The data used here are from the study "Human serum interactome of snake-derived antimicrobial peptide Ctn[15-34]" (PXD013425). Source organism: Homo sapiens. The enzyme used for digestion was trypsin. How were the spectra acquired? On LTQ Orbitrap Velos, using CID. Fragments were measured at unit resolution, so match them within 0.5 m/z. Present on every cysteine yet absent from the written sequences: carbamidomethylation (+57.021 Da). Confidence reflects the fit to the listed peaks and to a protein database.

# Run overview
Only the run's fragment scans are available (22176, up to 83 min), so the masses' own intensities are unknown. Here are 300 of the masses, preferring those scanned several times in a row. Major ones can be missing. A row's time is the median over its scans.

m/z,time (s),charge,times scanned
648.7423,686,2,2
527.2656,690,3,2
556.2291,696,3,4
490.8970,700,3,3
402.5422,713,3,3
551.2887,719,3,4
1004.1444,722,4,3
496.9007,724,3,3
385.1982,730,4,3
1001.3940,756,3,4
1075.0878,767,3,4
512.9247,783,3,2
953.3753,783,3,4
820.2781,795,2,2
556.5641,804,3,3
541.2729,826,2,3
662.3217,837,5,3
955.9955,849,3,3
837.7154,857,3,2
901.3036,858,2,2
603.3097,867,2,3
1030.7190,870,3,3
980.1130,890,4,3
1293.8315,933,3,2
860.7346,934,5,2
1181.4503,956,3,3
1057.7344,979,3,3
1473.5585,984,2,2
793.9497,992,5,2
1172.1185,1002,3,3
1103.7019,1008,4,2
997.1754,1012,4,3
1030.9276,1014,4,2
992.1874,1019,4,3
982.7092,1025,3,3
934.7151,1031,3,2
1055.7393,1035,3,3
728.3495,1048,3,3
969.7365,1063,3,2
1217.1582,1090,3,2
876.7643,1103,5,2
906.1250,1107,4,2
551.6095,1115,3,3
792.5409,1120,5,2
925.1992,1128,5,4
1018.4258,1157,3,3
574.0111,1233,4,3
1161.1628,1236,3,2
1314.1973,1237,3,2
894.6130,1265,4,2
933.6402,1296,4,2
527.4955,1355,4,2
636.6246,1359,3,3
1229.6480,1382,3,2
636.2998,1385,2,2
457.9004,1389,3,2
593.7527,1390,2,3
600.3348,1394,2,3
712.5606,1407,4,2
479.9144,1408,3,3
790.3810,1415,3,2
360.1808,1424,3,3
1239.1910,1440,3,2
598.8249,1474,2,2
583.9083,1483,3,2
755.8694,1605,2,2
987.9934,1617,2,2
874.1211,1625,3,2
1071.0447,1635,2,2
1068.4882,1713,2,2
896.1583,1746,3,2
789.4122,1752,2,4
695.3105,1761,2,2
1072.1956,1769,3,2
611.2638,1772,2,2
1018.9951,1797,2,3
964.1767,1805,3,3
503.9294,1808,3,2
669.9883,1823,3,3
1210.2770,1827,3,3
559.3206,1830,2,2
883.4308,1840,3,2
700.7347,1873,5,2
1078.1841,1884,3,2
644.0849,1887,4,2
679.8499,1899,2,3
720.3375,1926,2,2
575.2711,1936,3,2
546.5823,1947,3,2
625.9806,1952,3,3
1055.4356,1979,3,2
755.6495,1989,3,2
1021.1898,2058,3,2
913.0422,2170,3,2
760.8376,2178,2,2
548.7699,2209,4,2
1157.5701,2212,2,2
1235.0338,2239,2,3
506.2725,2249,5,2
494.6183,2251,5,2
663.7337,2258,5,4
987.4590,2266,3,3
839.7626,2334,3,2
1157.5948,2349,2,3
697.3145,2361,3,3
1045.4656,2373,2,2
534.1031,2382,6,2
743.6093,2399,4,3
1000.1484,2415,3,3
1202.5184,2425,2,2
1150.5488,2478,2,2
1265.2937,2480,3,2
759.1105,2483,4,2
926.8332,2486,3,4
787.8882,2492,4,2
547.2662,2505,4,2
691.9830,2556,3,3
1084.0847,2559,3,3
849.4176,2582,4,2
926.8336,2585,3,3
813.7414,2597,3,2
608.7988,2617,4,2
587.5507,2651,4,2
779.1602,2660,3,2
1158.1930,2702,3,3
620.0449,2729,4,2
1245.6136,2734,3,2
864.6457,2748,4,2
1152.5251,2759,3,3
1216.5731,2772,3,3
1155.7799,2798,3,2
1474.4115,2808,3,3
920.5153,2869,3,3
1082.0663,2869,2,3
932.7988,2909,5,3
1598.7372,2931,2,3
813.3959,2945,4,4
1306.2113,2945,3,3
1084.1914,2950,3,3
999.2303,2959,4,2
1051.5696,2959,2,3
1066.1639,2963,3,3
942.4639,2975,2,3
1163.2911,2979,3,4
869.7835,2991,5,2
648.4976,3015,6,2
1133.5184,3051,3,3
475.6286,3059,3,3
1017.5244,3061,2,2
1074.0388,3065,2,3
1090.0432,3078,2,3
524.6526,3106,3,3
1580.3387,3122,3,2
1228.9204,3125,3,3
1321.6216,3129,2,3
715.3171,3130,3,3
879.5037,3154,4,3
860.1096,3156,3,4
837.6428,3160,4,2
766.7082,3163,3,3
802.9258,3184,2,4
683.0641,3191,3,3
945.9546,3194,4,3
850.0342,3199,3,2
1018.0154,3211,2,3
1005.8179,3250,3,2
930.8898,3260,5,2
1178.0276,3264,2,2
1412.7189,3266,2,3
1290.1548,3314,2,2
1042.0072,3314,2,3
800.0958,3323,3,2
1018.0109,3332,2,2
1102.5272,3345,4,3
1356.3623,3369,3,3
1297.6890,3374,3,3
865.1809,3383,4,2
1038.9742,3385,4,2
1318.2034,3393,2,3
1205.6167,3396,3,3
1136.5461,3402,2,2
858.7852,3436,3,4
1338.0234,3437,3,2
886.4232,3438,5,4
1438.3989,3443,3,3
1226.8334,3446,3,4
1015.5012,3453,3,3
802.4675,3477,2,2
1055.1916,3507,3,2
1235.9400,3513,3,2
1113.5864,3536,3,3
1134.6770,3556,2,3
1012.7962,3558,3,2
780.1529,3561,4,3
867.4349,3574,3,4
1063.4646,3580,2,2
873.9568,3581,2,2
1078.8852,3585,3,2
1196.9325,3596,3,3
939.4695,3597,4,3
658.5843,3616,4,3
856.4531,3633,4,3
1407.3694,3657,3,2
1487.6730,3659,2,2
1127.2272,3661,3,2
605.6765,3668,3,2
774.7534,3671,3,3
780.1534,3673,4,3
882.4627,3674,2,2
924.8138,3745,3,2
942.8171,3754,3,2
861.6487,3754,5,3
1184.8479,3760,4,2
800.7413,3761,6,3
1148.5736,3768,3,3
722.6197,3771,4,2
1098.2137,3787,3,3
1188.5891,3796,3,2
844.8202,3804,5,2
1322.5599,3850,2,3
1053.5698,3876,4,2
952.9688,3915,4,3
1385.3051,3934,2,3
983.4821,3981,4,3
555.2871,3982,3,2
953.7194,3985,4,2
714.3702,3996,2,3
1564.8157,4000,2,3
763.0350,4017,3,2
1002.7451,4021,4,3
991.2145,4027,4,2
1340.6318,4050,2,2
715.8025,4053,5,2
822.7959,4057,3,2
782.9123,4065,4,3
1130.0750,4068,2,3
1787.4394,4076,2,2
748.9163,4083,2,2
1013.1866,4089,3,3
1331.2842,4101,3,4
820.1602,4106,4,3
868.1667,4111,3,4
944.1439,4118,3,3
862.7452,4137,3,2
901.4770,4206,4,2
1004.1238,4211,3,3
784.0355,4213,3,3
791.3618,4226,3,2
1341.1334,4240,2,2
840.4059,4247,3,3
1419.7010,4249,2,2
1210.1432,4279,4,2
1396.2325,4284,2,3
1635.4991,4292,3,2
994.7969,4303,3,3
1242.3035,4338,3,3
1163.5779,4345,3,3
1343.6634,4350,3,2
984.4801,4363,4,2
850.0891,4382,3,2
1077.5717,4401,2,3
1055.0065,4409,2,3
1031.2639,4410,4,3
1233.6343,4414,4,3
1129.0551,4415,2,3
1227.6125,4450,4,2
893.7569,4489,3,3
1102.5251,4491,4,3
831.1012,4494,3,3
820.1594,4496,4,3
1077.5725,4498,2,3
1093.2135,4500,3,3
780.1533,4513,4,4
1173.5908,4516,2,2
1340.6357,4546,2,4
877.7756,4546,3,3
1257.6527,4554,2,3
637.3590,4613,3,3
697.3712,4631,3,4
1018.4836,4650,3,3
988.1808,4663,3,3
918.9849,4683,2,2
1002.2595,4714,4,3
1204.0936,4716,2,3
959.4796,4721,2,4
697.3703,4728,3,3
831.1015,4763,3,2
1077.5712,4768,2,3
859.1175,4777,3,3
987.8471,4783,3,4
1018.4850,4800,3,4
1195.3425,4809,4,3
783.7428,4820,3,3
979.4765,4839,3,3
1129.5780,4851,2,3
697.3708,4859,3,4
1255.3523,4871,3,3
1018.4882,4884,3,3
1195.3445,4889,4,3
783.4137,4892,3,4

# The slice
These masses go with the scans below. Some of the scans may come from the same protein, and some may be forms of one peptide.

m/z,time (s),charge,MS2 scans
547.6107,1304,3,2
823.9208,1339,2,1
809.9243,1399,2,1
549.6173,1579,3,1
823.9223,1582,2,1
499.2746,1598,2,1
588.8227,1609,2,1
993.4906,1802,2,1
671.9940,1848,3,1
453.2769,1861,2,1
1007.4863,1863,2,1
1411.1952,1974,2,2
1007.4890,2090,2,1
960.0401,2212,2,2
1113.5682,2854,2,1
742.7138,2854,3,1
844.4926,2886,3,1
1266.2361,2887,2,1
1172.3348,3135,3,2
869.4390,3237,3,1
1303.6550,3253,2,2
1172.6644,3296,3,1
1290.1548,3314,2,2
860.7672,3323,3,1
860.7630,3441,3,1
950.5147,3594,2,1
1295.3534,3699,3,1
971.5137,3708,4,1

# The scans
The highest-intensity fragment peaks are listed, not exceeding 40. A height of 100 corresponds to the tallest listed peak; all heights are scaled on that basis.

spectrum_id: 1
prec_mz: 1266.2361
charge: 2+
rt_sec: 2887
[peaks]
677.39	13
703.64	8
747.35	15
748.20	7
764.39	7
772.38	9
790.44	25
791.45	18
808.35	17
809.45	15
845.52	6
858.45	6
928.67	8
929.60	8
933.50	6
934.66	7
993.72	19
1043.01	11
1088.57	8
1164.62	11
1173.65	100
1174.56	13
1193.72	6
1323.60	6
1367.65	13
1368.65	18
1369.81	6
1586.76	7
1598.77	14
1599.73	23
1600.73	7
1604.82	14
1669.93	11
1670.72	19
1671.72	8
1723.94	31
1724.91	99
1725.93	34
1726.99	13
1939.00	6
Sequence: HQQTVTIPPKSSLSVPYVIVPLK (prob. 60%)
Annotation:
- 677.39: b(6)-H2O
- 790.44: b(7)-H2O
- 808.35: b(7)
- 928.67: y(8)
- 1586.76: b(15)-NH3
- 1723.94: y(16)

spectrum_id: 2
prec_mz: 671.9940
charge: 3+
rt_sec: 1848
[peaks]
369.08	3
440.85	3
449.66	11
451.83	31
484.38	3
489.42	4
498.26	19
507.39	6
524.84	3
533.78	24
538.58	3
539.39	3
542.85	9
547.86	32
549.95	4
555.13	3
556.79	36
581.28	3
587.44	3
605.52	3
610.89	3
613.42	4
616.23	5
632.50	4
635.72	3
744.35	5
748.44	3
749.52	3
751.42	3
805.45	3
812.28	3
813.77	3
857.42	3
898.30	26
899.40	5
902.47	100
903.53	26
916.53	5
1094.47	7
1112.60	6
Sequence: S(+27.99)GQSEDRQPVPGQQMTLK (prob. 60%); else (+27.99)-SGQSEDRQPVPGQQMTLK (prob. 20%); else SGQS(+27.99)EDRQPVPGQQMTLK (prob. 10%)
Annotation (first sequence):
- 451.83: y(8)++
- 498.26: b(9)-H2O++
- 507.39: b(9)++
- 547.86: b(10)-H2O++
- 549.95: y(10)++
- 556.79: b(10)++
- 632.50: b(6)
- 748.44: y(6)
- 805.45: y(7)
- 898.30: b(8)-H2O
- 902.47: y(8)
- 903.53: y(8) M+1
- 916.53: b(8)
- 1112.60: b(10)

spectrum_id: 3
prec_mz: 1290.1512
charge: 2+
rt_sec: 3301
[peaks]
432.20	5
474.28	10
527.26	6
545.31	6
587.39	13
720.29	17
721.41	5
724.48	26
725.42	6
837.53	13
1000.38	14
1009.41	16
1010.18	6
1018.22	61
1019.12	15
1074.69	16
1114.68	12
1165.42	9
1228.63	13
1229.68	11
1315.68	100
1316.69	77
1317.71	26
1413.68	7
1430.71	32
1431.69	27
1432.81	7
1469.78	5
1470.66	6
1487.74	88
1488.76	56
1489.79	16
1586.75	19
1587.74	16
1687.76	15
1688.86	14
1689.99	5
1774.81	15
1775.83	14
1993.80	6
Sequence: TMQALPYSTVGN(+0.98)SNNYLHLSVLR (prob. 55%); else TMQALPYSTVGNSN(+0.98)NYLHLSVLR (prob. 35%); else TMQALPYSTVGNSNN(+0.98)YLHLSVLR (prob. 5%)
Annotation (first sequence):
- 432.20: b(4)
- 474.28: y(4)
- 527.26: b(5)-H2O
- 545.31: b(5)
- 587.39: y(5)
- 724.48: y(6)
- 725.42: y(6) M+1
- 837.53: y(7)
- 1000.38: y(8)
- 1018.22: y(18)++
- 1074.69: y(19)++
- 1114.68: y(9)
- 1228.63: y(10)
- 1229.68: y(10) M+1
- 1315.68: y(11)
- 1316.69: y(11) M+1
- 1413.68: y(12)-NH3
- 1430.71: y(12)
- 1431.69: y(12) M+1
- 1469.78: y(13)-H2O
- 1470.66: y(13)-NH3
- 1487.74: y(13)
- 1488.76: y(13) M+1
- 1586.75: y(14)
- 1587.74: y(14) M+1
- 1687.76: y(15)
- 1688.86: y(15) M+1
- 1774.81: y(16)
- 1775.83: y(16) M+1

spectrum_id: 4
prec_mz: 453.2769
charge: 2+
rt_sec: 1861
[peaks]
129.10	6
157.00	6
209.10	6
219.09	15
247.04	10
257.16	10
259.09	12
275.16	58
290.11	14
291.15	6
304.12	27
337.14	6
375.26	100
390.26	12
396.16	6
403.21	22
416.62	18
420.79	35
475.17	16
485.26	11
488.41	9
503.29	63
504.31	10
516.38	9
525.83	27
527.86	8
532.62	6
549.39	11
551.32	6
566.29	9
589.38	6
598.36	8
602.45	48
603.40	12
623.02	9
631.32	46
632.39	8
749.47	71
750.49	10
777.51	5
Sequence: GVFVLN(+0.98)KK (prob. 99%)
Annotation:
- 157.00: b(2)
- 257.16: y(2)-H2O
- 275.16: y(2)
- 304.12: b(3)
- 375.26: y(6)++
- 390.26: y(3)
- 403.21: b(4)
- 485.26: y(4)-H2O
- 503.29: y(4)
- 504.31: y(4) M+1
- 516.38: b(5)
- 602.45: y(5)
- 603.40: y(5) M+1
- 631.32: b(6)
- 632.39: b(6) M+1
- 749.47: y(6)
- 750.49: y(6) M+1

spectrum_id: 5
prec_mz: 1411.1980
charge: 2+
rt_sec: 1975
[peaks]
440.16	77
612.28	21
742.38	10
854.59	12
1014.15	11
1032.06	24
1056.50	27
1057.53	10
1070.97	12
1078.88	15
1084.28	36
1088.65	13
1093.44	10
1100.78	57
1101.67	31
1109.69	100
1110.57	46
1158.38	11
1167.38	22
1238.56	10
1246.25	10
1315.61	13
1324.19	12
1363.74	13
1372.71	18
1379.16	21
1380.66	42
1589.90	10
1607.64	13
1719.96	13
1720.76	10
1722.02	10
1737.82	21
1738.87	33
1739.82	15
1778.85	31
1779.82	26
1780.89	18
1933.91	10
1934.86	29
Sequence: SGQSEDRQPVPGQQMTLKIEGDHGAR (prob. 90%)
Annotation:
- 440.16: y(4)
- 612.28: y(6)
- 742.38: b(7)-H2O
- 854.59: y(8)
- 1056.50: a(10)
- 1084.28: b(10)
- 1100.78: y(20)-H2O++
- 1109.69: y(20)++
- 1167.38: y(21)++
- 1238.56: b(12)
- 1324.19: b(25)++
- 1607.64: b(15)-H2O
- 1737.82: y(16)
- 1933.91: y(18)

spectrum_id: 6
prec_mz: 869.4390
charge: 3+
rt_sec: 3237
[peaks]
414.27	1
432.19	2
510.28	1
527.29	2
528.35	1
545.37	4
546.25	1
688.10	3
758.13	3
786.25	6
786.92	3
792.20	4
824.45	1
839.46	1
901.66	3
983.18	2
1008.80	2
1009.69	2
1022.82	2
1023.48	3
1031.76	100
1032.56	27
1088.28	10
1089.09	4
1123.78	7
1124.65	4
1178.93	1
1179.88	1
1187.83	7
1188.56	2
Sequence: TMQALPYSTVGNSNNYLHLS(+27.99)VLR (prob. 15%); else TMQALPYSTVGNS(+27.99)NNYLHLSVLR (prob. 15%)
Annotation (first sequence):
- 432.19: b(4)
- 527.29: b(5)-H2O
- 545.37: b(5)
- 546.25: b(5) M+1
- 688.10: y(18)+++
- 758.13: y(13)++
- 792.20: y(21)+++
- 901.66: y(16)++
- 1031.76: y(18)++
- 1088.28: y(19)++
- 1123.78: y(20)++
- 1187.83: y(21)++

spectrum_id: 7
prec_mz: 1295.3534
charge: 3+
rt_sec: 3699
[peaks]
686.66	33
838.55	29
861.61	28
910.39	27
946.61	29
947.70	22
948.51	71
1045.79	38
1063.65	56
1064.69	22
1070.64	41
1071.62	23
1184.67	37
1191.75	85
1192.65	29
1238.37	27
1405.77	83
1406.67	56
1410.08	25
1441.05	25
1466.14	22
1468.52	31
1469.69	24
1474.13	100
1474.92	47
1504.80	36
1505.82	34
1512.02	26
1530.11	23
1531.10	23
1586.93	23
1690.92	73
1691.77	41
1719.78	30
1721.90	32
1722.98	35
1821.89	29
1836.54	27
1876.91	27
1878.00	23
Sequence: LVAYYTLIGASGQREVVADSVWVDVKDSCVGSLVVK via the M+1 peak (prob. 80%)
Annotation:
- 861.61: y(8) or b(16)++
- 946.61: b(18)++
- 948.51: y(9)
- 1063.65: y(10)
- 1064.69: y(10) M+1
- 1191.75: y(11)
- 1192.65: y(11) M+1
- 1405.77: y(13)
- 1406.67: y(13) M+1
- 1410.08: y(26)++
- 1468.52: b(27)++
- 1474.13: y(28)++
- 1504.80: y(14)
- 1505.82: y(14) M+1
- 1512.02: b(28)++
- 1530.11: y(29)++
- 1586.93: y(30)++
- 1690.92: y(15)
- 1691.77: y(15) M+1
- 1721.90: b(16)
- 1722.98: b(16) M+1
- 1876.91: y(17)
- 1878.00: y(17) M+1

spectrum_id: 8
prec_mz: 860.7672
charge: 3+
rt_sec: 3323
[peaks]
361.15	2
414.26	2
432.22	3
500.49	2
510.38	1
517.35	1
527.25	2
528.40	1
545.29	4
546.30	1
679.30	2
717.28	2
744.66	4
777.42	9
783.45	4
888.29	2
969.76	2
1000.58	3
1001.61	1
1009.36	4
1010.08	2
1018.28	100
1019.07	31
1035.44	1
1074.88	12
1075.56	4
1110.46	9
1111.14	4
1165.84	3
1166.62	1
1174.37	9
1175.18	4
Sequence: TMQALPYSTVGN(+0.98)SNN(+0.98)YLHLSVLR (prob. 30%); else TMQALPYSTVGNSN(+0.98)N(+0.98)YLHLSVLR (prob. 25%); else TMQALPYSTVGN(+0.98)SN(+0.98)NYLHLSVLR (prob. 20%); else TMQALPYSTVGNSNN(+0.98)YLHLSVLR via the M+1 peak (prob. 10%)
Annotation (first sequence):
- 432.22: b(4)
- 527.25: b(5)-H2O
- 528.40: b(5)-H2O M+1
- 545.29: b(5)
- 546.30: b(5) M+1
- 777.42: a(7) or y(21)-H2O+++
- 783.45: y(21)+++
- 1000.58: y(8)
- 1001.61: y(8) M+1
- 1018.28: y(18)++
- 1074.88: y(19)++
- 1110.46: y(20)++
- 1165.84: y(21)-H2O++
- 1174.37: y(21)++

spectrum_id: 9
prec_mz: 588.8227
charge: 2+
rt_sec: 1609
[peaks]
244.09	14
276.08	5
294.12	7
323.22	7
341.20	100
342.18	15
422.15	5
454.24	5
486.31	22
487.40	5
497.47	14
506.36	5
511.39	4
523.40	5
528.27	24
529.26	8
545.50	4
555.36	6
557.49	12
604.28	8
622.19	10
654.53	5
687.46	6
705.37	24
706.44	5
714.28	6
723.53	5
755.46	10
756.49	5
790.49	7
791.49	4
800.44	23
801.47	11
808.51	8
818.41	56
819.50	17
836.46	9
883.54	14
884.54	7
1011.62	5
Sequence: (+27.99)-HQQTVTIPPK (prob. 90%)
Annotation:
- 244.09: y(2)
- 276.08: b(2)-H2O
- 294.12: b(2)
- 323.22: y(3)-H2O
- 341.20: y(3)
- 422.15: b(3)
- 454.24: y(4)
- 497.47: y(9)-H2O++
- 555.36: y(5)
- 604.28: b(5)-H2O
- 622.19: b(5)
- 654.53: y(6)
- 705.37: b(6)-H2O
- 755.46: y(7)
- 756.49: y(7) M+1
- 808.51: a(7)
- 818.41: b(7)-H2O
- 819.50: b(7)-H2O M+1
- 836.46: b(7)
- 883.54: y(8)
- 884.54: y(8) M+1
- 1011.62: y(9)

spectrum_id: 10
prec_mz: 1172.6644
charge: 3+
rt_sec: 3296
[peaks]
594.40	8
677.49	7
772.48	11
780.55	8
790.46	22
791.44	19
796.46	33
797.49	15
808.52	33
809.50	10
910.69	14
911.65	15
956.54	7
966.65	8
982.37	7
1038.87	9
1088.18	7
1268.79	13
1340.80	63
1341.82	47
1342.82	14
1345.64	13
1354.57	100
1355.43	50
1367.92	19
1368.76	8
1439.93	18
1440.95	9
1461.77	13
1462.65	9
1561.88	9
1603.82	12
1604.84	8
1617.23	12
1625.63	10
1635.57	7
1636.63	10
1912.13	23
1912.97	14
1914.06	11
Sequence: HQQTVTIPPKSSLSVPYVIVPLKTGLQEVEVK via the M+1 peak (prob. 55%); else HQQTVTIPPKSSLSVPYVIVPLKTGLQ(+0.98)EVEVK (prob. 5%)
Annotation (first sequence):
- 594.40: b(5)
- 677.49: b(6)-H2O
- 780.55: a(7)
- 808.52: b(7)
- 809.50: b(7) M+1
- 956.54: y(17)++
- 982.37: b(18)++
- 1038.87: b(19)++
- 1088.18: b(20)++
- 1340.80: y(12)
- 1341.82: y(12) M+1
- 1345.64: y(25)-H2O++ or y(25)-NH3++
- 1354.57: y(25)++
- 1439.93: y(13)
- 1440.95: y(13) M+1
- 1461.77: y(27)++
- 1561.88: y(29)++ or b(29)-H2O++
- 1603.82: b(15)
- 1604.84: b(15) M+1
- 1625.63: y(30)++
- 1635.57: b(30)++
- 1912.13: y(17)
- 1912.97: y(17) M+1

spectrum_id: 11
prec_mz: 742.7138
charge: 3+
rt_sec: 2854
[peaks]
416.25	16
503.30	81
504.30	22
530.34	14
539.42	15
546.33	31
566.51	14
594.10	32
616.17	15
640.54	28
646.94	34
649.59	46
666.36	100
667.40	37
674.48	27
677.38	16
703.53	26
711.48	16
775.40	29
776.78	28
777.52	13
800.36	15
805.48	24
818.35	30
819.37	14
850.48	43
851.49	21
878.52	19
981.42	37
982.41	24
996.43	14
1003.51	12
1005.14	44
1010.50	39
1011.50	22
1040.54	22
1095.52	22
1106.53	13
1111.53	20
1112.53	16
Sequence: VPVAVQGEDTVQS(+27.99)LTQGDGVAK (prob. 35%)
Annotation:
- 539.42: b(11)-H2O++
- 546.33: y(6)
- 566.51: y(11)++
- 616.17: y(12)++
- 666.36: y(13)++
- 674.48: y(7)
- 775.40: y(8)
- 776.78: b(15)++
- 878.52: b(9)-NH3
- 996.43: b(10)
- 1003.51: y(10)
- 1005.14: b(20)++
- 1040.54: b(21)++
- 1095.52: b(11)

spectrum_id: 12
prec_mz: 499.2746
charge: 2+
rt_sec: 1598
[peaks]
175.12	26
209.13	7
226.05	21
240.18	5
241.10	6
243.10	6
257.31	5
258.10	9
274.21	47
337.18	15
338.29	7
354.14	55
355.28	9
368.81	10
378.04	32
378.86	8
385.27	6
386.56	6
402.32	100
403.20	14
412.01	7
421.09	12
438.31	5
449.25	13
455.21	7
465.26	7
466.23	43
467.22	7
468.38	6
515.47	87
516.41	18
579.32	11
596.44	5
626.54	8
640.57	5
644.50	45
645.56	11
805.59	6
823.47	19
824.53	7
Sequence: (-17.03)-QNQELKVR (prob. 99%)
Annotation:
- 175.12: y(1)
- 209.13: b(2)-NH3
- 226.05: b(2)
- 258.10: y(4)++
- 274.21: y(2)
- 337.18: b(3)-NH3
- 354.14: b(3)
- 355.28: b(3) M+1
- 385.27: y(3)-NH3
- 402.32: y(3)
- 403.20: y(3) M+1
- 455.21: a(4)
- 465.26: b(4)-H2O
- 515.47: y(4)
- 516.41: y(4) M+1
- 579.32: b(5)-NH3
- 626.54: y(5)-H2O
- 644.50: y(5)
- 645.56: y(5) M+1
- 805.59: b(7)-H2O
- 823.47: b(7)
- 824.53: b(7) M+1

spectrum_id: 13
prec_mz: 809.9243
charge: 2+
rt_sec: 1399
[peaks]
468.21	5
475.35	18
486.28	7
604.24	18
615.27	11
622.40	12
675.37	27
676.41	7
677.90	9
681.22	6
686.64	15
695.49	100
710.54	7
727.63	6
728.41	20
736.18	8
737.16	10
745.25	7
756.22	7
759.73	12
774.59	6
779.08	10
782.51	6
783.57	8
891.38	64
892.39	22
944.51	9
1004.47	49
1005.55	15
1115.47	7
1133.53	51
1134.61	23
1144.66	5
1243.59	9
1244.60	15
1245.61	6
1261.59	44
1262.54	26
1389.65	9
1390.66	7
Sequence: TKKQELSEAEQATR (prob. 99%)
Annotation:
- 468.21: b(4)-H2O
- 475.35: y(4)
- 486.28: b(4)
- 604.24: y(5)
- 615.27: b(5)
- 622.40: y(11)-H2O++
- 675.37: y(6)
- 676.41: y(6) M+1
- 695.49: y(12)++
- 710.54: b(6)-H2O
- 728.41: b(6)
- 759.73: y(13)++
- 891.38: y(8)
- 892.39: y(8) M+1
- 944.51: b(8)
- 1004.47: y(9)
- 1005.55: y(9) M+1
- 1115.47: y(10)-H2O
- 1133.53: y(10)
- 1134.61: y(10) M+1
- 1144.66: b(10)
- 1243.59: y(11)-H2O
- 1244.60: y(11)-NH3 or a(11)
- 1261.59: y(11)
- 1262.54: y(11) M+1
- 1389.65: y(12)
- 1390.66: y(12) M+1

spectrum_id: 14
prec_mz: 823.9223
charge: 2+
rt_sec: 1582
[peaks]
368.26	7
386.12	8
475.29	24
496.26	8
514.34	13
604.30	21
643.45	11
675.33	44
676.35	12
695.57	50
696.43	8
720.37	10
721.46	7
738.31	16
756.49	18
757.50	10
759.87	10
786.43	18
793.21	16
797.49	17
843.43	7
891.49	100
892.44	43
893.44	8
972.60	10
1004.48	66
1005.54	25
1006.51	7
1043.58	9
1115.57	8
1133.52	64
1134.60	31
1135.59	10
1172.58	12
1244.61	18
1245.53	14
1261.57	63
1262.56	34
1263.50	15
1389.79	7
Sequence: (+27.99)-TKKQELSEAEQATR (prob. 40%); else T(+27.99)KKQELSEAEQATR (prob. 40%); else TK(+27.99)KQELSEAEQATR (prob. 5%)
Annotation (first sequence):
- 368.26: b(3)-H2O
- 386.12: b(3)
- 475.29: y(4)
- 496.26: b(4)-H2O
- 514.34: b(4)
- 604.30: y(5)
- 643.45: b(5)
- 675.33: y(6)
- 676.35: y(6) M+1
- 695.57: y(12)++
- 738.31: b(6)-H2O
- 756.49: b(6)
- 757.50: b(6) M+1
- 759.87: y(13)++
- 786.43: y(7)-H2O
- 843.43: b(7)
- 891.49: y(8)
- 892.44: y(8) M+1
- 972.60: b(8)
- 1004.48: y(9)
- 1005.54: y(9) M+1
- 1043.58: b(9)
- 1115.57: y(10)-H2O
- 1133.52: y(10)
- 1134.60: y(10) M+1
- 1172.58: b(10)
- 1244.61: y(11)-NH3
- 1245.53: y(11)-NH3 M+1
- 1261.57: y(11)
- 1262.56: y(11) M+1
- 1389.79: y(12)

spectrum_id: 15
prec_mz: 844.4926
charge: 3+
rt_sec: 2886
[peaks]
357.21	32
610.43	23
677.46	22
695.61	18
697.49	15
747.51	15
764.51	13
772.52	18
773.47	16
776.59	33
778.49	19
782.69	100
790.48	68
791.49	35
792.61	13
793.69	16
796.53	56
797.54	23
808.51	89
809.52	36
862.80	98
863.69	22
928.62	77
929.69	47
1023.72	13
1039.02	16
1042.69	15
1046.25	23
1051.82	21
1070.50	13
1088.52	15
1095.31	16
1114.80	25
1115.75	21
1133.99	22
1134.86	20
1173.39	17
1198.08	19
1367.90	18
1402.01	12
Sequence: HQQTVTIPPKSSLSVPYVIVPLK (prob. 90%)
Annotation:
- 357.21: y(3)
- 677.46: b(6)-H2O
- 695.61: b(6)
- 790.48: b(7)-H2O
- 791.49: b(7)-H2O M+1
- 793.69: b(15)-H2O++
- 808.51: b(7)
- 809.52: b(7) M+1
- 862.80: y(16)++
- 928.62: y(8)
- 929.69: y(8) M+1
- 1039.02: b(19)++
- 1088.52: b(20)++
- 1114.80: y(10)
- 1115.75: y(10) M+1
- 1133.99: y(21)++
- 1198.08: y(22)++
- 1402.01: y(13)

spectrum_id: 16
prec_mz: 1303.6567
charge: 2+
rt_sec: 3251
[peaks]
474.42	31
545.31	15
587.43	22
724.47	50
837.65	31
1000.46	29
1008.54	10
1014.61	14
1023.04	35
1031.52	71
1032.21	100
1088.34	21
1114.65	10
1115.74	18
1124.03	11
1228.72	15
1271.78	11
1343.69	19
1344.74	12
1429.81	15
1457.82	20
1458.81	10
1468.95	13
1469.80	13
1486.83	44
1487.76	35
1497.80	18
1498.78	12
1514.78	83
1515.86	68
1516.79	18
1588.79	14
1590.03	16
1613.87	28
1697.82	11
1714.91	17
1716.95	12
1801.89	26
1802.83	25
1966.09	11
Sequence: unidentified

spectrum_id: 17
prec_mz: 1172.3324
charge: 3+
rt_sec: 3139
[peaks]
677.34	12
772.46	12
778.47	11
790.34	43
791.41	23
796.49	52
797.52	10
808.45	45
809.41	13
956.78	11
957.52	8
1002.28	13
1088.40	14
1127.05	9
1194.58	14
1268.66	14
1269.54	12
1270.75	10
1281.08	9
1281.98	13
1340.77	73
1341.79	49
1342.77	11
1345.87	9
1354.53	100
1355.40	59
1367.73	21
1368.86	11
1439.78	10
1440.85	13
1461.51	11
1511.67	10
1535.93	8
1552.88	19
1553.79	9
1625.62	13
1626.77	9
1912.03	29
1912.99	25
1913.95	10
Compared with scan 15, the neutral mass is about 983.52 Da heavier. Shared peaks include that scan's b(7) and b(20)++. Shifted by that mass, divided by the ion's charge: scan 15's y(3) to 1340.77 (y(12) here), y(8) to 1912.03 (y(17) here), y(16)++ to 1354.53 (y(25)++ here), y(21)++ to 1625.62 (y(30)++ here).
Sequence: HQQTVTIPPKSSLSVPYVIVPLKTGLQEVEVK (prob. 90%)
Annotation:
- 677.34: b(6)-H2O
- 790.34: b(7)-H2O
- 791.41: b(7)-H2O M+1
- 808.45: b(7)
- 809.41: b(7) M+1
- 956.78: y(17)++
- 1002.28: y(9) or b(9)
- 1088.40: b(20)++
- 1340.77: y(12)
- 1341.79: y(12) M+1
- 1354.53: y(25)++
- 1439.78: y(13)
- 1461.51: y(27)++
- 1535.93: y(14)-NH3
- 1552.88: y(14)
- 1553.79: y(14) M+1
- 1625.62: y(30)++
- 1912.03: y(17)
- 1912.99: y(17) M+1

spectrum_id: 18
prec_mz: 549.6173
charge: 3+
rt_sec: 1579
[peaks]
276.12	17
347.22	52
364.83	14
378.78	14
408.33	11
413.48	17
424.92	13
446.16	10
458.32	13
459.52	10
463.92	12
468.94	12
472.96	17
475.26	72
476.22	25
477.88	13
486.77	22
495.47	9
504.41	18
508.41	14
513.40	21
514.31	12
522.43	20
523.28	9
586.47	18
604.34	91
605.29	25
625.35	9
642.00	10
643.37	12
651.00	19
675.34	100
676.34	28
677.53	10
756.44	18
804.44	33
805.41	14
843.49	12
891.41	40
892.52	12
Sequence: TKK(+27.99)QELSEAEQATR (prob. 45%); else TK(+27.99)KQELSEAEQATR (prob. 30%); else (+27.99)-TKKQELSEAEQATR (prob. 10%)
Annotation (first sequence):
- 276.12: y(2)
- 347.22: y(3)
- 378.78: b(6)++
- 446.16: y(8)++
- 475.26: y(4)
- 476.22: y(4) M+1
- 477.88: b(8)-H2O++
- 486.77: b(8)++
- 513.40: b(9)-H2O++
- 522.43: b(9)++
- 604.34: y(5)
- 605.29: y(5) M+1
- 625.35: b(5)-H2O
- 642.00: b(11)-H2O++
- 643.37: b(5)
- 651.00: b(11)++
- 675.34: y(6)
- 676.34: y(6) M+1
- 756.44: b(6)
- 804.44: y(7)
- 805.41: y(7) M+1
- 843.49: b(7)
- 891.41: y(8)
- 892.52: y(8) M+1

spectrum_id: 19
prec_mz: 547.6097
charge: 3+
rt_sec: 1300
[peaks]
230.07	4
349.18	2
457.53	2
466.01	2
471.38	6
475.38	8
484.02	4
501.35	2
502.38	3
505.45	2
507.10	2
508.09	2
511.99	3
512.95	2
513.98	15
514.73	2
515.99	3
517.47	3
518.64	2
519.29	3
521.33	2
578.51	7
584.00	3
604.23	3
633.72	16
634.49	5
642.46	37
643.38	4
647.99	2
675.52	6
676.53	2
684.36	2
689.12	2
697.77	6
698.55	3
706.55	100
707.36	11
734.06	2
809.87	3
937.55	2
Sequence: TKKQELSEAEQATR and a sodium ion in place of a proton (+21.982 Da), position not fixed by the fragments (prob. 90%)
Annotation:
- 230.07: b(2)
- 513.98: y(13)+++
- 519.29: b(9)++
- 578.51: y(10)++
- 584.00: b(10)++
- 604.23: y(5)
- 633.72: y(11)-H2O++ or y(11)-NH3++
- 642.46: y(11)++
- 647.99: b(11)++
- 706.55: y(12)++
- 734.06: b(13)++

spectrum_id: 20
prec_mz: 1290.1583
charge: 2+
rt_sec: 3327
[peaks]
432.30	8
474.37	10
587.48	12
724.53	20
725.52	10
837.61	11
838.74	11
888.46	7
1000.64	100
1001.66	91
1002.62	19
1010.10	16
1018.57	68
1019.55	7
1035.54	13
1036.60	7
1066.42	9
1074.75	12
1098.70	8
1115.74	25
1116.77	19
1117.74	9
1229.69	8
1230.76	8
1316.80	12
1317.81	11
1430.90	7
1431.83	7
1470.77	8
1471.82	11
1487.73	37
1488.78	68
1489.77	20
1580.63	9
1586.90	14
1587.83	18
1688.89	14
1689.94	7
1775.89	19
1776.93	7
Sequence: TMQALPYSTVGNSNN(+0.98)YLHLSVLR (prob. 95%)
Annotation:
- 432.30: b(4)
- 474.37: y(4)
- 587.48: y(5)
- 724.53: y(6)
- 725.52: y(6) M+1
- 837.61: y(7)
- 1000.64: y(8)
- 1074.75: y(19)++ or b(10)-H2O
- 1098.70: y(9)-NH3
- 1115.74: y(9)
- 1116.77: y(9) M+1
- 1229.69: y(10)
- 1316.80: y(11)
- 1317.81: y(11) M+1
- 1430.90: y(12)
- 1431.83: y(12) M+1
- 1470.77: y(13)-NH3
- 1487.73: y(13)
- 1586.90: y(14)
- 1587.83: y(14) M+1

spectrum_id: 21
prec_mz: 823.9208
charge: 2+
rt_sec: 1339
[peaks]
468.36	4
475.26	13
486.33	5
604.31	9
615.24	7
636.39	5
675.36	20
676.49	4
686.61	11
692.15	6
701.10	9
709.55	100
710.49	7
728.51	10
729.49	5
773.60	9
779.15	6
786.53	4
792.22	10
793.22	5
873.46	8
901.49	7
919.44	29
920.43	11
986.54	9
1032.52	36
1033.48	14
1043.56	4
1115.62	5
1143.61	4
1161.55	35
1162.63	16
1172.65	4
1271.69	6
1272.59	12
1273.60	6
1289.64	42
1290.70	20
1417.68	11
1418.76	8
Against scan 13, the neutral mass is about 27.99 Da heavier. The peaks in common include scan 13's b(4), b(5), b(6), y(4), y(5) and y(6). Moved by the same mass: that scan's b(10) to 1172.65, y(8) to 919.44, y(9) to 1032.52, y(10) to 1161.55, y(11) to 1289.64.
Sequence: TKKQELS(+27.99)EAEQATR (prob. 90%)
Annotation:
- 468.36: b(4)-H2O
- 475.26: y(4)
- 486.33: b(4)
- 604.31: y(5)
- 615.24: b(5)
- 636.39: y(11)-H2O++
- 675.36: y(6)
- 676.49: y(6) M+1
- 686.61: b(12)++
- 709.55: y(12)++
- 728.51: b(6)
- 729.49: b(6) M+1
- 773.60: y(13)++
- 786.53: y(7)-H2O
- 901.49: y(8)-H2O
- 919.44: y(8)
- 920.43: y(8) M+1
- 1032.52: y(9)
- 1033.48: y(9) M+1
- 1043.56: b(9)
- 1143.61: y(10)-H2O
- 1161.55: y(10)
- 1162.63: y(10) M+1
- 1172.65: b(10)
- 1271.69: y(11)-H2O
- 1272.59: y(11)-NH3
- 1273.60: y(11)-NH3 M+1
- 1289.64: y(11)
- 1290.70: y(11) M+1
- 1417.68: y(12)
- 1418.76: y(12) M+1

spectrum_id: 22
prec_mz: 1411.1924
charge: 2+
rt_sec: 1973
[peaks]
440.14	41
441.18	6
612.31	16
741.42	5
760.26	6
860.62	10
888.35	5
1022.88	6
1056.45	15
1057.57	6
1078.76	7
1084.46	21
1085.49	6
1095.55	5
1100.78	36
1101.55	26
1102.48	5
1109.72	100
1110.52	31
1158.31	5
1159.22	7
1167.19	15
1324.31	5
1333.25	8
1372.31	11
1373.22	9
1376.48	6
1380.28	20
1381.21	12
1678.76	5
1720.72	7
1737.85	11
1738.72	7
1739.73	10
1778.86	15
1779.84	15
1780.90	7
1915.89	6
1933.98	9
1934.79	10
The same precursor as scan 5 and at about the same time. Shared peaks include that scan's b(10), b(25)++, y(4), y(6), y(16), y(18), y(20)++ and y(21)++.
Sequence: SGQSEDRQPVPGQQMTLKIEGDHGAR (prob. 90%)
Annotation:
- 440.14: y(4)
- 441.18: y(4) M+1
- 612.31: y(6)
- 741.42: y(7)
- 760.26: b(7)
- 860.62: y(16)-H2O++
- 888.35: b(8)
- 1056.45: a(10)
- 1084.46: b(10)
- 1085.49: b(10) M+1
- 1095.55: y(10)
- 1100.78: y(20)-H2O++
- 1109.72: y(20)++
- 1158.31: y(21)-H2O++
- 1167.19: y(21)++
- 1324.31: b(25)++
- 1720.72: y(16)-NH3
- 1737.85: y(16)
- 1738.72: y(16) M+1
- 1915.89: y(18)-H2O
- 1933.98: y(18)
- 1934.79: y(18) M+1

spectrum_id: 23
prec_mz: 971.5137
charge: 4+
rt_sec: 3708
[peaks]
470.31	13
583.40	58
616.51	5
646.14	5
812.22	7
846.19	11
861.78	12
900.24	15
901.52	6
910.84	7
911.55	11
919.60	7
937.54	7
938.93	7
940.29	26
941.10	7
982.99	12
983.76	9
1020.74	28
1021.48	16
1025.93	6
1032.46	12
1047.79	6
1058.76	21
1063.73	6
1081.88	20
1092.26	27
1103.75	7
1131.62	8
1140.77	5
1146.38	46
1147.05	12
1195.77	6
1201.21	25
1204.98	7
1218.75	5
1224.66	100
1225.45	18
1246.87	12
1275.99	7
Sequence: LVAYYTLIGASGQREVVADSVWVDVKDSCVGSLVVK (prob. 90%)
Annotation:
- 646.14: y(12)++
- 812.22: b(15)++
- 846.19: y(15)++
- 861.78: b(16)++ or y(8)
- 919.60: b(8)-H2O
- 937.54: b(8)
- 938.93: y(17)++
- 940.29: y(26)+++
- 982.99: y(28)+++
- 1020.74: y(29)+++
- 1032.46: y(19)++
- 1063.73: y(10)
- 1081.88: y(20)++
- 1092.26: y(31)+++
- 1146.38: y(32)+++
- 1195.77: y(22)++
- 1224.66: y(34)+++

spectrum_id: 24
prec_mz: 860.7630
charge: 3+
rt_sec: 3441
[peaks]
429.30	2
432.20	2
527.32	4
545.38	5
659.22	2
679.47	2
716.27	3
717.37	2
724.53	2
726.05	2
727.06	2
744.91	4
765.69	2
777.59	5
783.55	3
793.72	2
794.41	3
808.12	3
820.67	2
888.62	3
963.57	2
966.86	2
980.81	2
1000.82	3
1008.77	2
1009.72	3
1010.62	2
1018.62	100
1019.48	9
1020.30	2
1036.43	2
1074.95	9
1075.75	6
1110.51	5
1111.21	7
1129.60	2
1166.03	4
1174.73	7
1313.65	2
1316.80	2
Sequence: TMQALPYSTVGN(+0.98)SNN(+0.98)YLHLSVLR (prob. 40%); else TMQALPYSTVGN(+0.98)SN(+0.98)NYLHLSVLR (prob. 35%); else TMQALPYSTVGNSN(+0.98)N(+0.98)YLHLSVLR (prob. 20%)
Annotation (first sequence):
- 432.20: b(4)
- 527.32: b(5)-H2O
- 545.38: b(5)
- 659.22: y(11)++
- 744.91: y(13)++
- 783.55: y(21)+++
- 794.41: y(14)++
- 888.62: y(16)++
- 1000.82: y(8)
- 1009.72: y(18)-H2O++
- 1018.62: y(18)++
- 1074.95: y(19)++
- 1110.51: y(20)++
- 1174.73: y(21)++
- 1316.80: y(11)

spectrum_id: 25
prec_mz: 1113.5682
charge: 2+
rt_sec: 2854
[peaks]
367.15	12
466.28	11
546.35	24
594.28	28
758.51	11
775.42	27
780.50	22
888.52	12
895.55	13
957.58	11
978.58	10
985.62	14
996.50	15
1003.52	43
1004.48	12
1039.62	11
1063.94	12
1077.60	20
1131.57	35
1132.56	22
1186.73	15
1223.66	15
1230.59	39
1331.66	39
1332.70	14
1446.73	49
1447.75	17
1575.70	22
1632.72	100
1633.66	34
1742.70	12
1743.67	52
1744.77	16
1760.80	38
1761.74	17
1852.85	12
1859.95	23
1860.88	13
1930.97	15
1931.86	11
Sequence: VPVAVQGEDTVQS(+27.99)LTQGDGVAK (prob. 90%)
Annotation:
- 367.15: b(4)
- 466.28: b(5)
- 546.35: y(6)
- 594.28: b(6)
- 775.42: y(8)
- 780.50: b(8)
- 888.52: y(9)
- 895.55: b(9)
- 978.58: b(10)-H2O
- 996.50: b(10)
- 1003.52: y(10)
- 1004.48: y(10) M+1
- 1063.94: y(21)++
- 1077.60: b(11)-H2O
- 1131.57: y(11)
- 1132.56: y(11) M+1
- 1223.66: b(12)
- 1230.59: y(12)
- 1331.66: y(13)
- 1332.70: y(13) M+1
- 1446.73: y(14)
- 1447.75: y(14) M+1
- 1575.70: y(15)
- 1632.72: y(16)
- 1633.66: y(16) M+1
- 1760.80: y(17)
- 1761.74: y(17) M+1
- 1852.85: b(18)
- 1859.95: y(18)
- 1860.88: y(18) M+1
- 1930.97: y(19)
- 1931.86: y(19) M+1

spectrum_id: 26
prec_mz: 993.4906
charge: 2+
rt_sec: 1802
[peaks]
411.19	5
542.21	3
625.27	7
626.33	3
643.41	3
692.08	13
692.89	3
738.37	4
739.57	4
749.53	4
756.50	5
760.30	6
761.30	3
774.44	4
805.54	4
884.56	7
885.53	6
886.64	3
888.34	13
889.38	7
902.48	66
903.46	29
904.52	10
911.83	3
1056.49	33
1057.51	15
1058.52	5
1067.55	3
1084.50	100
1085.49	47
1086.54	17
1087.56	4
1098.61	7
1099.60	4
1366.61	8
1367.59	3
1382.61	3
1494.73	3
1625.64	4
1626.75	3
Relative to scan 22, this peptide measures about 835.40 Da lighter. Shared peaks include that scan's b(7), b(8) and b(10). Moved by the same mass, divided by the ion's charge: that scan's y(16) to 902.48 (y(8) here), y(18) to 1098.61 (y(10) here), y(20)++ to 692.08 (y(12)++ here), y(21)++ to 749.53 (y(13)++ here).
Sequence: SGQSEDRQPVPGQQMTLK (prob. 99%)
Annotation:
- 692.08: y(12)++
- 749.53: y(13)++
- 760.30: b(7)
- 761.30: b(7) M+1
- 805.54: y(7)
- 884.56: y(8)-H2O
- 888.34: b(8)
- 889.38: b(8) M+1
- 902.48: y(8)
- 903.46: y(8) M+1
- 1056.49: a(10)
- 1067.55: b(10)-NH3
- 1084.50: b(10)
- 1085.49: b(10) M+1
- 1098.61: y(10)
- 1099.60: y(10) M+1
- 1366.61: b(13)
- 1367.59: b(13) M+1
- 1382.61: y(12)
- 1494.73: b(14)
- 1625.64: b(15)

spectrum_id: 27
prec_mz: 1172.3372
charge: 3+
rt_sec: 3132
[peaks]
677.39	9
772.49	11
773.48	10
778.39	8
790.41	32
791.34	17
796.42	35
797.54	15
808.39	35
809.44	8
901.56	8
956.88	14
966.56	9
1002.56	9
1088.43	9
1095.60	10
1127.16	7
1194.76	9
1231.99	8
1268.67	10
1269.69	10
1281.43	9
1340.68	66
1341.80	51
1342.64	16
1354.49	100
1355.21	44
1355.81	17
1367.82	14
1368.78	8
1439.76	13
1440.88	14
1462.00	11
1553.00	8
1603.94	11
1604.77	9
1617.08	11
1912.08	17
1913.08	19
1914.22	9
The same precursor as scan 17 and at about the same time. The peaks in common include that scan's b(7), b(20)++, y(12), y(13), y(14), y(17), y(17)++ and y(25)++.
Sequence: HQQTVTIPPKSSLSVPYVIVPLKTGLQEVEVK (prob. 60%)
Annotation:
- 677.39: b(6)-H2O
- 790.41: b(7)-H2O
- 791.34: b(7)-H2O M+1
- 808.39: b(7)
- 809.44: b(7) M+1
- 901.56: y(8)
- 956.88: y(17)++
- 1002.56: y(9) or b(9)
- 1088.43: b(20)++
- 1340.68: y(12)
- 1341.80: y(12) M+1
- 1354.49: y(25)++
- 1439.76: y(13)
- 1440.88: y(13) M+1
- 1553.00: y(14)
- 1603.94: b(15)
- 1604.77: b(15) M+1
- 1912.08: y(17)
- 1913.08: y(17) M+1

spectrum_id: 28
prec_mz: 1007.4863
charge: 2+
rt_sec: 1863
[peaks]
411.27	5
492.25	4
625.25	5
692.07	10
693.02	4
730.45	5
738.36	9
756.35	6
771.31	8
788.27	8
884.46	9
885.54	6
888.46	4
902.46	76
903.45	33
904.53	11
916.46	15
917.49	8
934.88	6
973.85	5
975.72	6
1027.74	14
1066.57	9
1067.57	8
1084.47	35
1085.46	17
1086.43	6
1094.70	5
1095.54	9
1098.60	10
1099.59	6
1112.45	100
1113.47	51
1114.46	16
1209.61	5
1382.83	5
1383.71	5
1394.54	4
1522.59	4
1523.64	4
Sequence: S(+27.99)GQSEDRQPVPGQQMTLK (prob. 15%); else SGQS(+27.99)EDRQPVPGQQMTLK (prob. 15%); else (+27.99)-SGQSEDRQPVPGQQMTLK (prob. 5%)
Annotation (first sequence):
- 492.25: y(4)
- 692.07: y(12)++
- 730.45: y(6)-H2O
- 771.31: b(7)-NH3
- 788.27: b(7)
- 884.46: y(8)-H2O
- 885.54: y(8)-H2O M+1
- 888.46: a(8)
- 902.46: y(8)
- 903.45: y(8) M+1
- 916.46: b(8)
- 917.49: b(8) M+1
- 1084.47: a(10)
- 1095.54: b(10)-NH3
- 1098.60: y(10)
- 1099.59: y(10) M+1
- 1112.45: b(10)
- 1113.47: b(10) M+1
- 1382.83: y(12)
- 1383.71: y(12) M+1
- 1394.54: b(13)
- 1522.59: b(14)
- 1523.64: b(14) M+1

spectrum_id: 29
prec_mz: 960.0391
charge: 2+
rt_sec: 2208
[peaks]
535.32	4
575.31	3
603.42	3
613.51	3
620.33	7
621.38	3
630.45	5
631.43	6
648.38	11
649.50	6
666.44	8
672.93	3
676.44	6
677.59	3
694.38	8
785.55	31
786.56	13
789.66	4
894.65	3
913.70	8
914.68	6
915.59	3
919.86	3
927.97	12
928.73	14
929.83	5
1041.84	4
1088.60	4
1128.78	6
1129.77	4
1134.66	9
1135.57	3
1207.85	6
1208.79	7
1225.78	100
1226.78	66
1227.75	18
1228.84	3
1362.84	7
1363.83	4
Sequence: LS(+27.99)INTHPSQKPLSITVR (prob. 60%); else (+27.99)-LSINTHPSQKPLSITVR (prob. 25%)
Annotation (first sequence):
- 575.31: y(5)
- 613.51: y(11)++
- 666.44: a(6)
- 676.44: b(6)-H2O
- 677.59: b(6)-H2O M+1
- 694.38: b(6)
- 785.55: y(7)
- 786.56: y(7) M+1
- 789.66: y(14)++
- 913.70: y(8)
- 914.68: y(8) M+1
- 1041.84: y(9)
- 1128.78: y(10)
- 1129.77: y(10) M+1
- 1134.66: b(10)
- 1135.57: b(10) M+1
- 1207.85: y(11)-H2O
- 1208.79: y(11)-NH3
- 1225.78: y(11)
- 1226.78: y(11) M+1
- 1362.84: y(12)
- 1363.83: y(12) M+1

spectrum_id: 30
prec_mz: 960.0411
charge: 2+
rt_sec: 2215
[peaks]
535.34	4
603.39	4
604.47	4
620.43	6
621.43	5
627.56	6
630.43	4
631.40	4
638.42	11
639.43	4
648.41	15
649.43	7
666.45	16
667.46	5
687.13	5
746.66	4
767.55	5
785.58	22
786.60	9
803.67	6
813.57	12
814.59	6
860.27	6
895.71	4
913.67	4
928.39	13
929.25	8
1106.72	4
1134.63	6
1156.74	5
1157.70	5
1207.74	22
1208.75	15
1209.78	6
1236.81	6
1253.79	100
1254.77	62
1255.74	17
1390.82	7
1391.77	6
Sequence: LSINTHPS(+27.99)QKPLSITVR (prob. 80%)
Annotation:
- 627.56: y(11)++
- 638.42: a(6)
- 648.41: b(6)-H2O
- 666.45: b(6)
- 667.46: b(6) M+1
- 767.55: y(7)-H2O
- 785.58: y(7)
- 786.60: y(7) M+1
- 803.67: y(14)++
- 860.27: y(15)++
- 895.71: y(8)-H2O
- 913.67: y(8)
- 1106.72: a(10)
- 1134.63: b(10)
- 1156.74: y(10)
- 1157.70: y(10) M+1
- 1236.81: y(11)-NH3
- 1253.79: y(11)
- 1254.77: y(11) M+1
- 1390.82: y(12)
- 1391.77: y(12) M+1

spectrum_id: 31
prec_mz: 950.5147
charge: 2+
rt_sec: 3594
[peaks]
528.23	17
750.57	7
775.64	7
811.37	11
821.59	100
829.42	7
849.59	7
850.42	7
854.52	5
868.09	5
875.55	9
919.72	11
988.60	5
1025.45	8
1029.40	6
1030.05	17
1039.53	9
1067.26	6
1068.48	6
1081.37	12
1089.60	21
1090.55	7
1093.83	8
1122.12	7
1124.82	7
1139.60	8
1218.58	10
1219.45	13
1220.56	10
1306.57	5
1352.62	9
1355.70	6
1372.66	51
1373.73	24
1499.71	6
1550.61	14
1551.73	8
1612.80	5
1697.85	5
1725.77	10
Sequence: T(+27.99)ELRPGETLNVNFLLR (prob. 50%); else (+27.99)-TELRPGETLNVNFLLR (prob. 35%)
Annotation (first sequence):
- 528.23: b(4)
- 811.37: b(7)
- 821.59: y(14)++
- 875.55: y(7)
- 988.60: y(8)
- 1025.45: b(9)
- 1089.60: y(9)
- 1090.55: y(9) M+1
- 1139.60: b(10)
- 1218.58: y(10)
- 1352.62: b(12)
- 1355.70: y(12)-NH3
- 1372.66: y(12)
- 1373.73: y(12) M+1
- 1499.71: b(13)
- 1612.80: b(14)
- 1697.85: a(15)
- 1725.77: b(15)

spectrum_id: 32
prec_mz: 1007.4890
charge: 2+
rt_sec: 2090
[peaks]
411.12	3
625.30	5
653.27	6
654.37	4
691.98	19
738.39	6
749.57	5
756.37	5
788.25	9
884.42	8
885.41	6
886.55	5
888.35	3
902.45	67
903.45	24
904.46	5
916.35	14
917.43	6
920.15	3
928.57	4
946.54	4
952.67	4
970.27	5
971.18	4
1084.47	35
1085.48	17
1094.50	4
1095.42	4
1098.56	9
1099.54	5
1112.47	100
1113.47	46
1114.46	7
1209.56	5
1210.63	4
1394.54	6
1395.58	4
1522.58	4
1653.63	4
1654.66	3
Sequence: S(+27.99)GQSEDRQPVPGQQMTLK (prob. 40%); else SGQS(+27.99)EDRQPVPGQQMTLK (prob. 30%); else (+27.99)-SGQSEDRQPVPGQQMTLK (prob. 15%)
Annotation (first sequence):
- 691.98: y(12)++
- 749.57: y(13)++
- 788.25: b(7)
- 884.42: y(8)-H2O
- 888.35: a(8)
- 902.45: y(8)
- 903.45: y(8) M+1
- 916.35: b(8)
- 917.43: b(8) M+1
- 1084.47: a(10)
- 1094.50: b(10)-H2O
- 1098.56: y(10)
- 1099.54: y(10) M+1
- 1112.47: b(10)
- 1113.47: b(10) M+1
- 1394.54: b(13)
- 1395.58: b(13) M+1
- 1522.58: b(14)
- 1653.63: b(15)
- 1654.66: b(15) M+1

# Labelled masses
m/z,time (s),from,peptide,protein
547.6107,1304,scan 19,TKKQELSEAEQATR + a sodium ion in place of a proton (+21.982 Da) (site open),C3
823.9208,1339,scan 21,TKKQELS(+27.99)EAEQATR,C3
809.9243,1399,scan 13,TKKQELSEAEQATR,C3
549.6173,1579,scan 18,TKK(+27.99)QELSEAEQATR (site uncertain),C3
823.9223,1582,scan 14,(+27.99)-TKKQELSEAEQATR (site uncertain),C3
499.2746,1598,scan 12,(-17.03)-QNQELKVR,C3
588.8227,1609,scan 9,(+27.99)-HQQTVTIPPK,C3
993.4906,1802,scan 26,SGQSEDRQPVPGQQMTLK,C3
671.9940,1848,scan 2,S(+27.99)GQSEDRQPVPGQQMTLK (site uncertain),C3
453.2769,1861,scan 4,GVFVLN(+0.98)KK,C3
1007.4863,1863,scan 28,S(+27.99)GQSEDRQPVPGQQMTLK (only a guess),"C3, if the peptide is right"
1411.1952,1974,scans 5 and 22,SGQSEDRQPVPGQQMTLKIEGDHGAR,C3
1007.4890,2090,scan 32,S(+27.99)GQSEDRQPVPGQQMTLK (site uncertain),C3
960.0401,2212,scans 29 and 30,LSINTHPS(+27.99)QKPLSITVR (uncertain),"C3, if the peptide is right"
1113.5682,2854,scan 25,VPVAVQGEDTVQS(+27.99)LTQGDGVAK,C3
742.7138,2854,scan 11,VPVAVQGEDTVQS(+27.99)LTQGDGVAK (only a guess),"C3, if the peptide is right"
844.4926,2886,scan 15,HQQTVTIPPKSSLSVPYVIVPLK,C3
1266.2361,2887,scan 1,HQQTVTIPPKSSLSVPYVIVPLK (uncertain),"C3, if the peptide is right"
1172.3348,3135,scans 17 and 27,HQQTVTIPPKSSLSVPYVIVPLKTGLQEVEVK,C3
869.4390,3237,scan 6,TMQALPYSTVGNSNNYLHLS(+27.99)VLR (only a guess),"C3, if the peptide is right"
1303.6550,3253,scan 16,unknown,-
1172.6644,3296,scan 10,HQQTVTIPPKSSLSVPYVIVPLKTGLQEVEVK via the M+1 peak (uncertain),"C3, if the peptide is right"
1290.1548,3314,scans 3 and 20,TMQALPYSTVGNSNN(+0.98)YLHLSVLR,C3
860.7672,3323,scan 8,TMQALPYSTVGN(+0.98)SNN(+0.98)YLHLSVLR (modification uncertain),C3
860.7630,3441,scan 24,TMQALPYSTVGN(+0.98)SNN(+0.98)YLHLSVLR (site uncertain),C3
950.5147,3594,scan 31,T(+27.99)ELRPGETLNVNFLLR (site uncertain),C3
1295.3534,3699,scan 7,LVAYYTLIGASGQREVVADSVWVDVKDSCVGSLVVK via the M+1 peak (uncertain),"C3, if the peptide is right"
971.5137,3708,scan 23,LVAYYTLIGASGQREVVADSVWVDVKDSCVGSLVVK,C3

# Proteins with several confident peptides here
- Scans 2, 3, 4, 5, 8, 9, 12, 13, 14, 15, 17, 18, 19, 20, 21, 22, 23, 24, 25, 26, 29, 31 and 32: 13 peptides of Complement C3 (C3, P01024). These scans cover residues 387-478, 531-592, 601-608, 856-863 and 882-913 of its 1663 residues. Scans 1, 6, 7, 10, 11, 27, 28 and 30 may belong here too.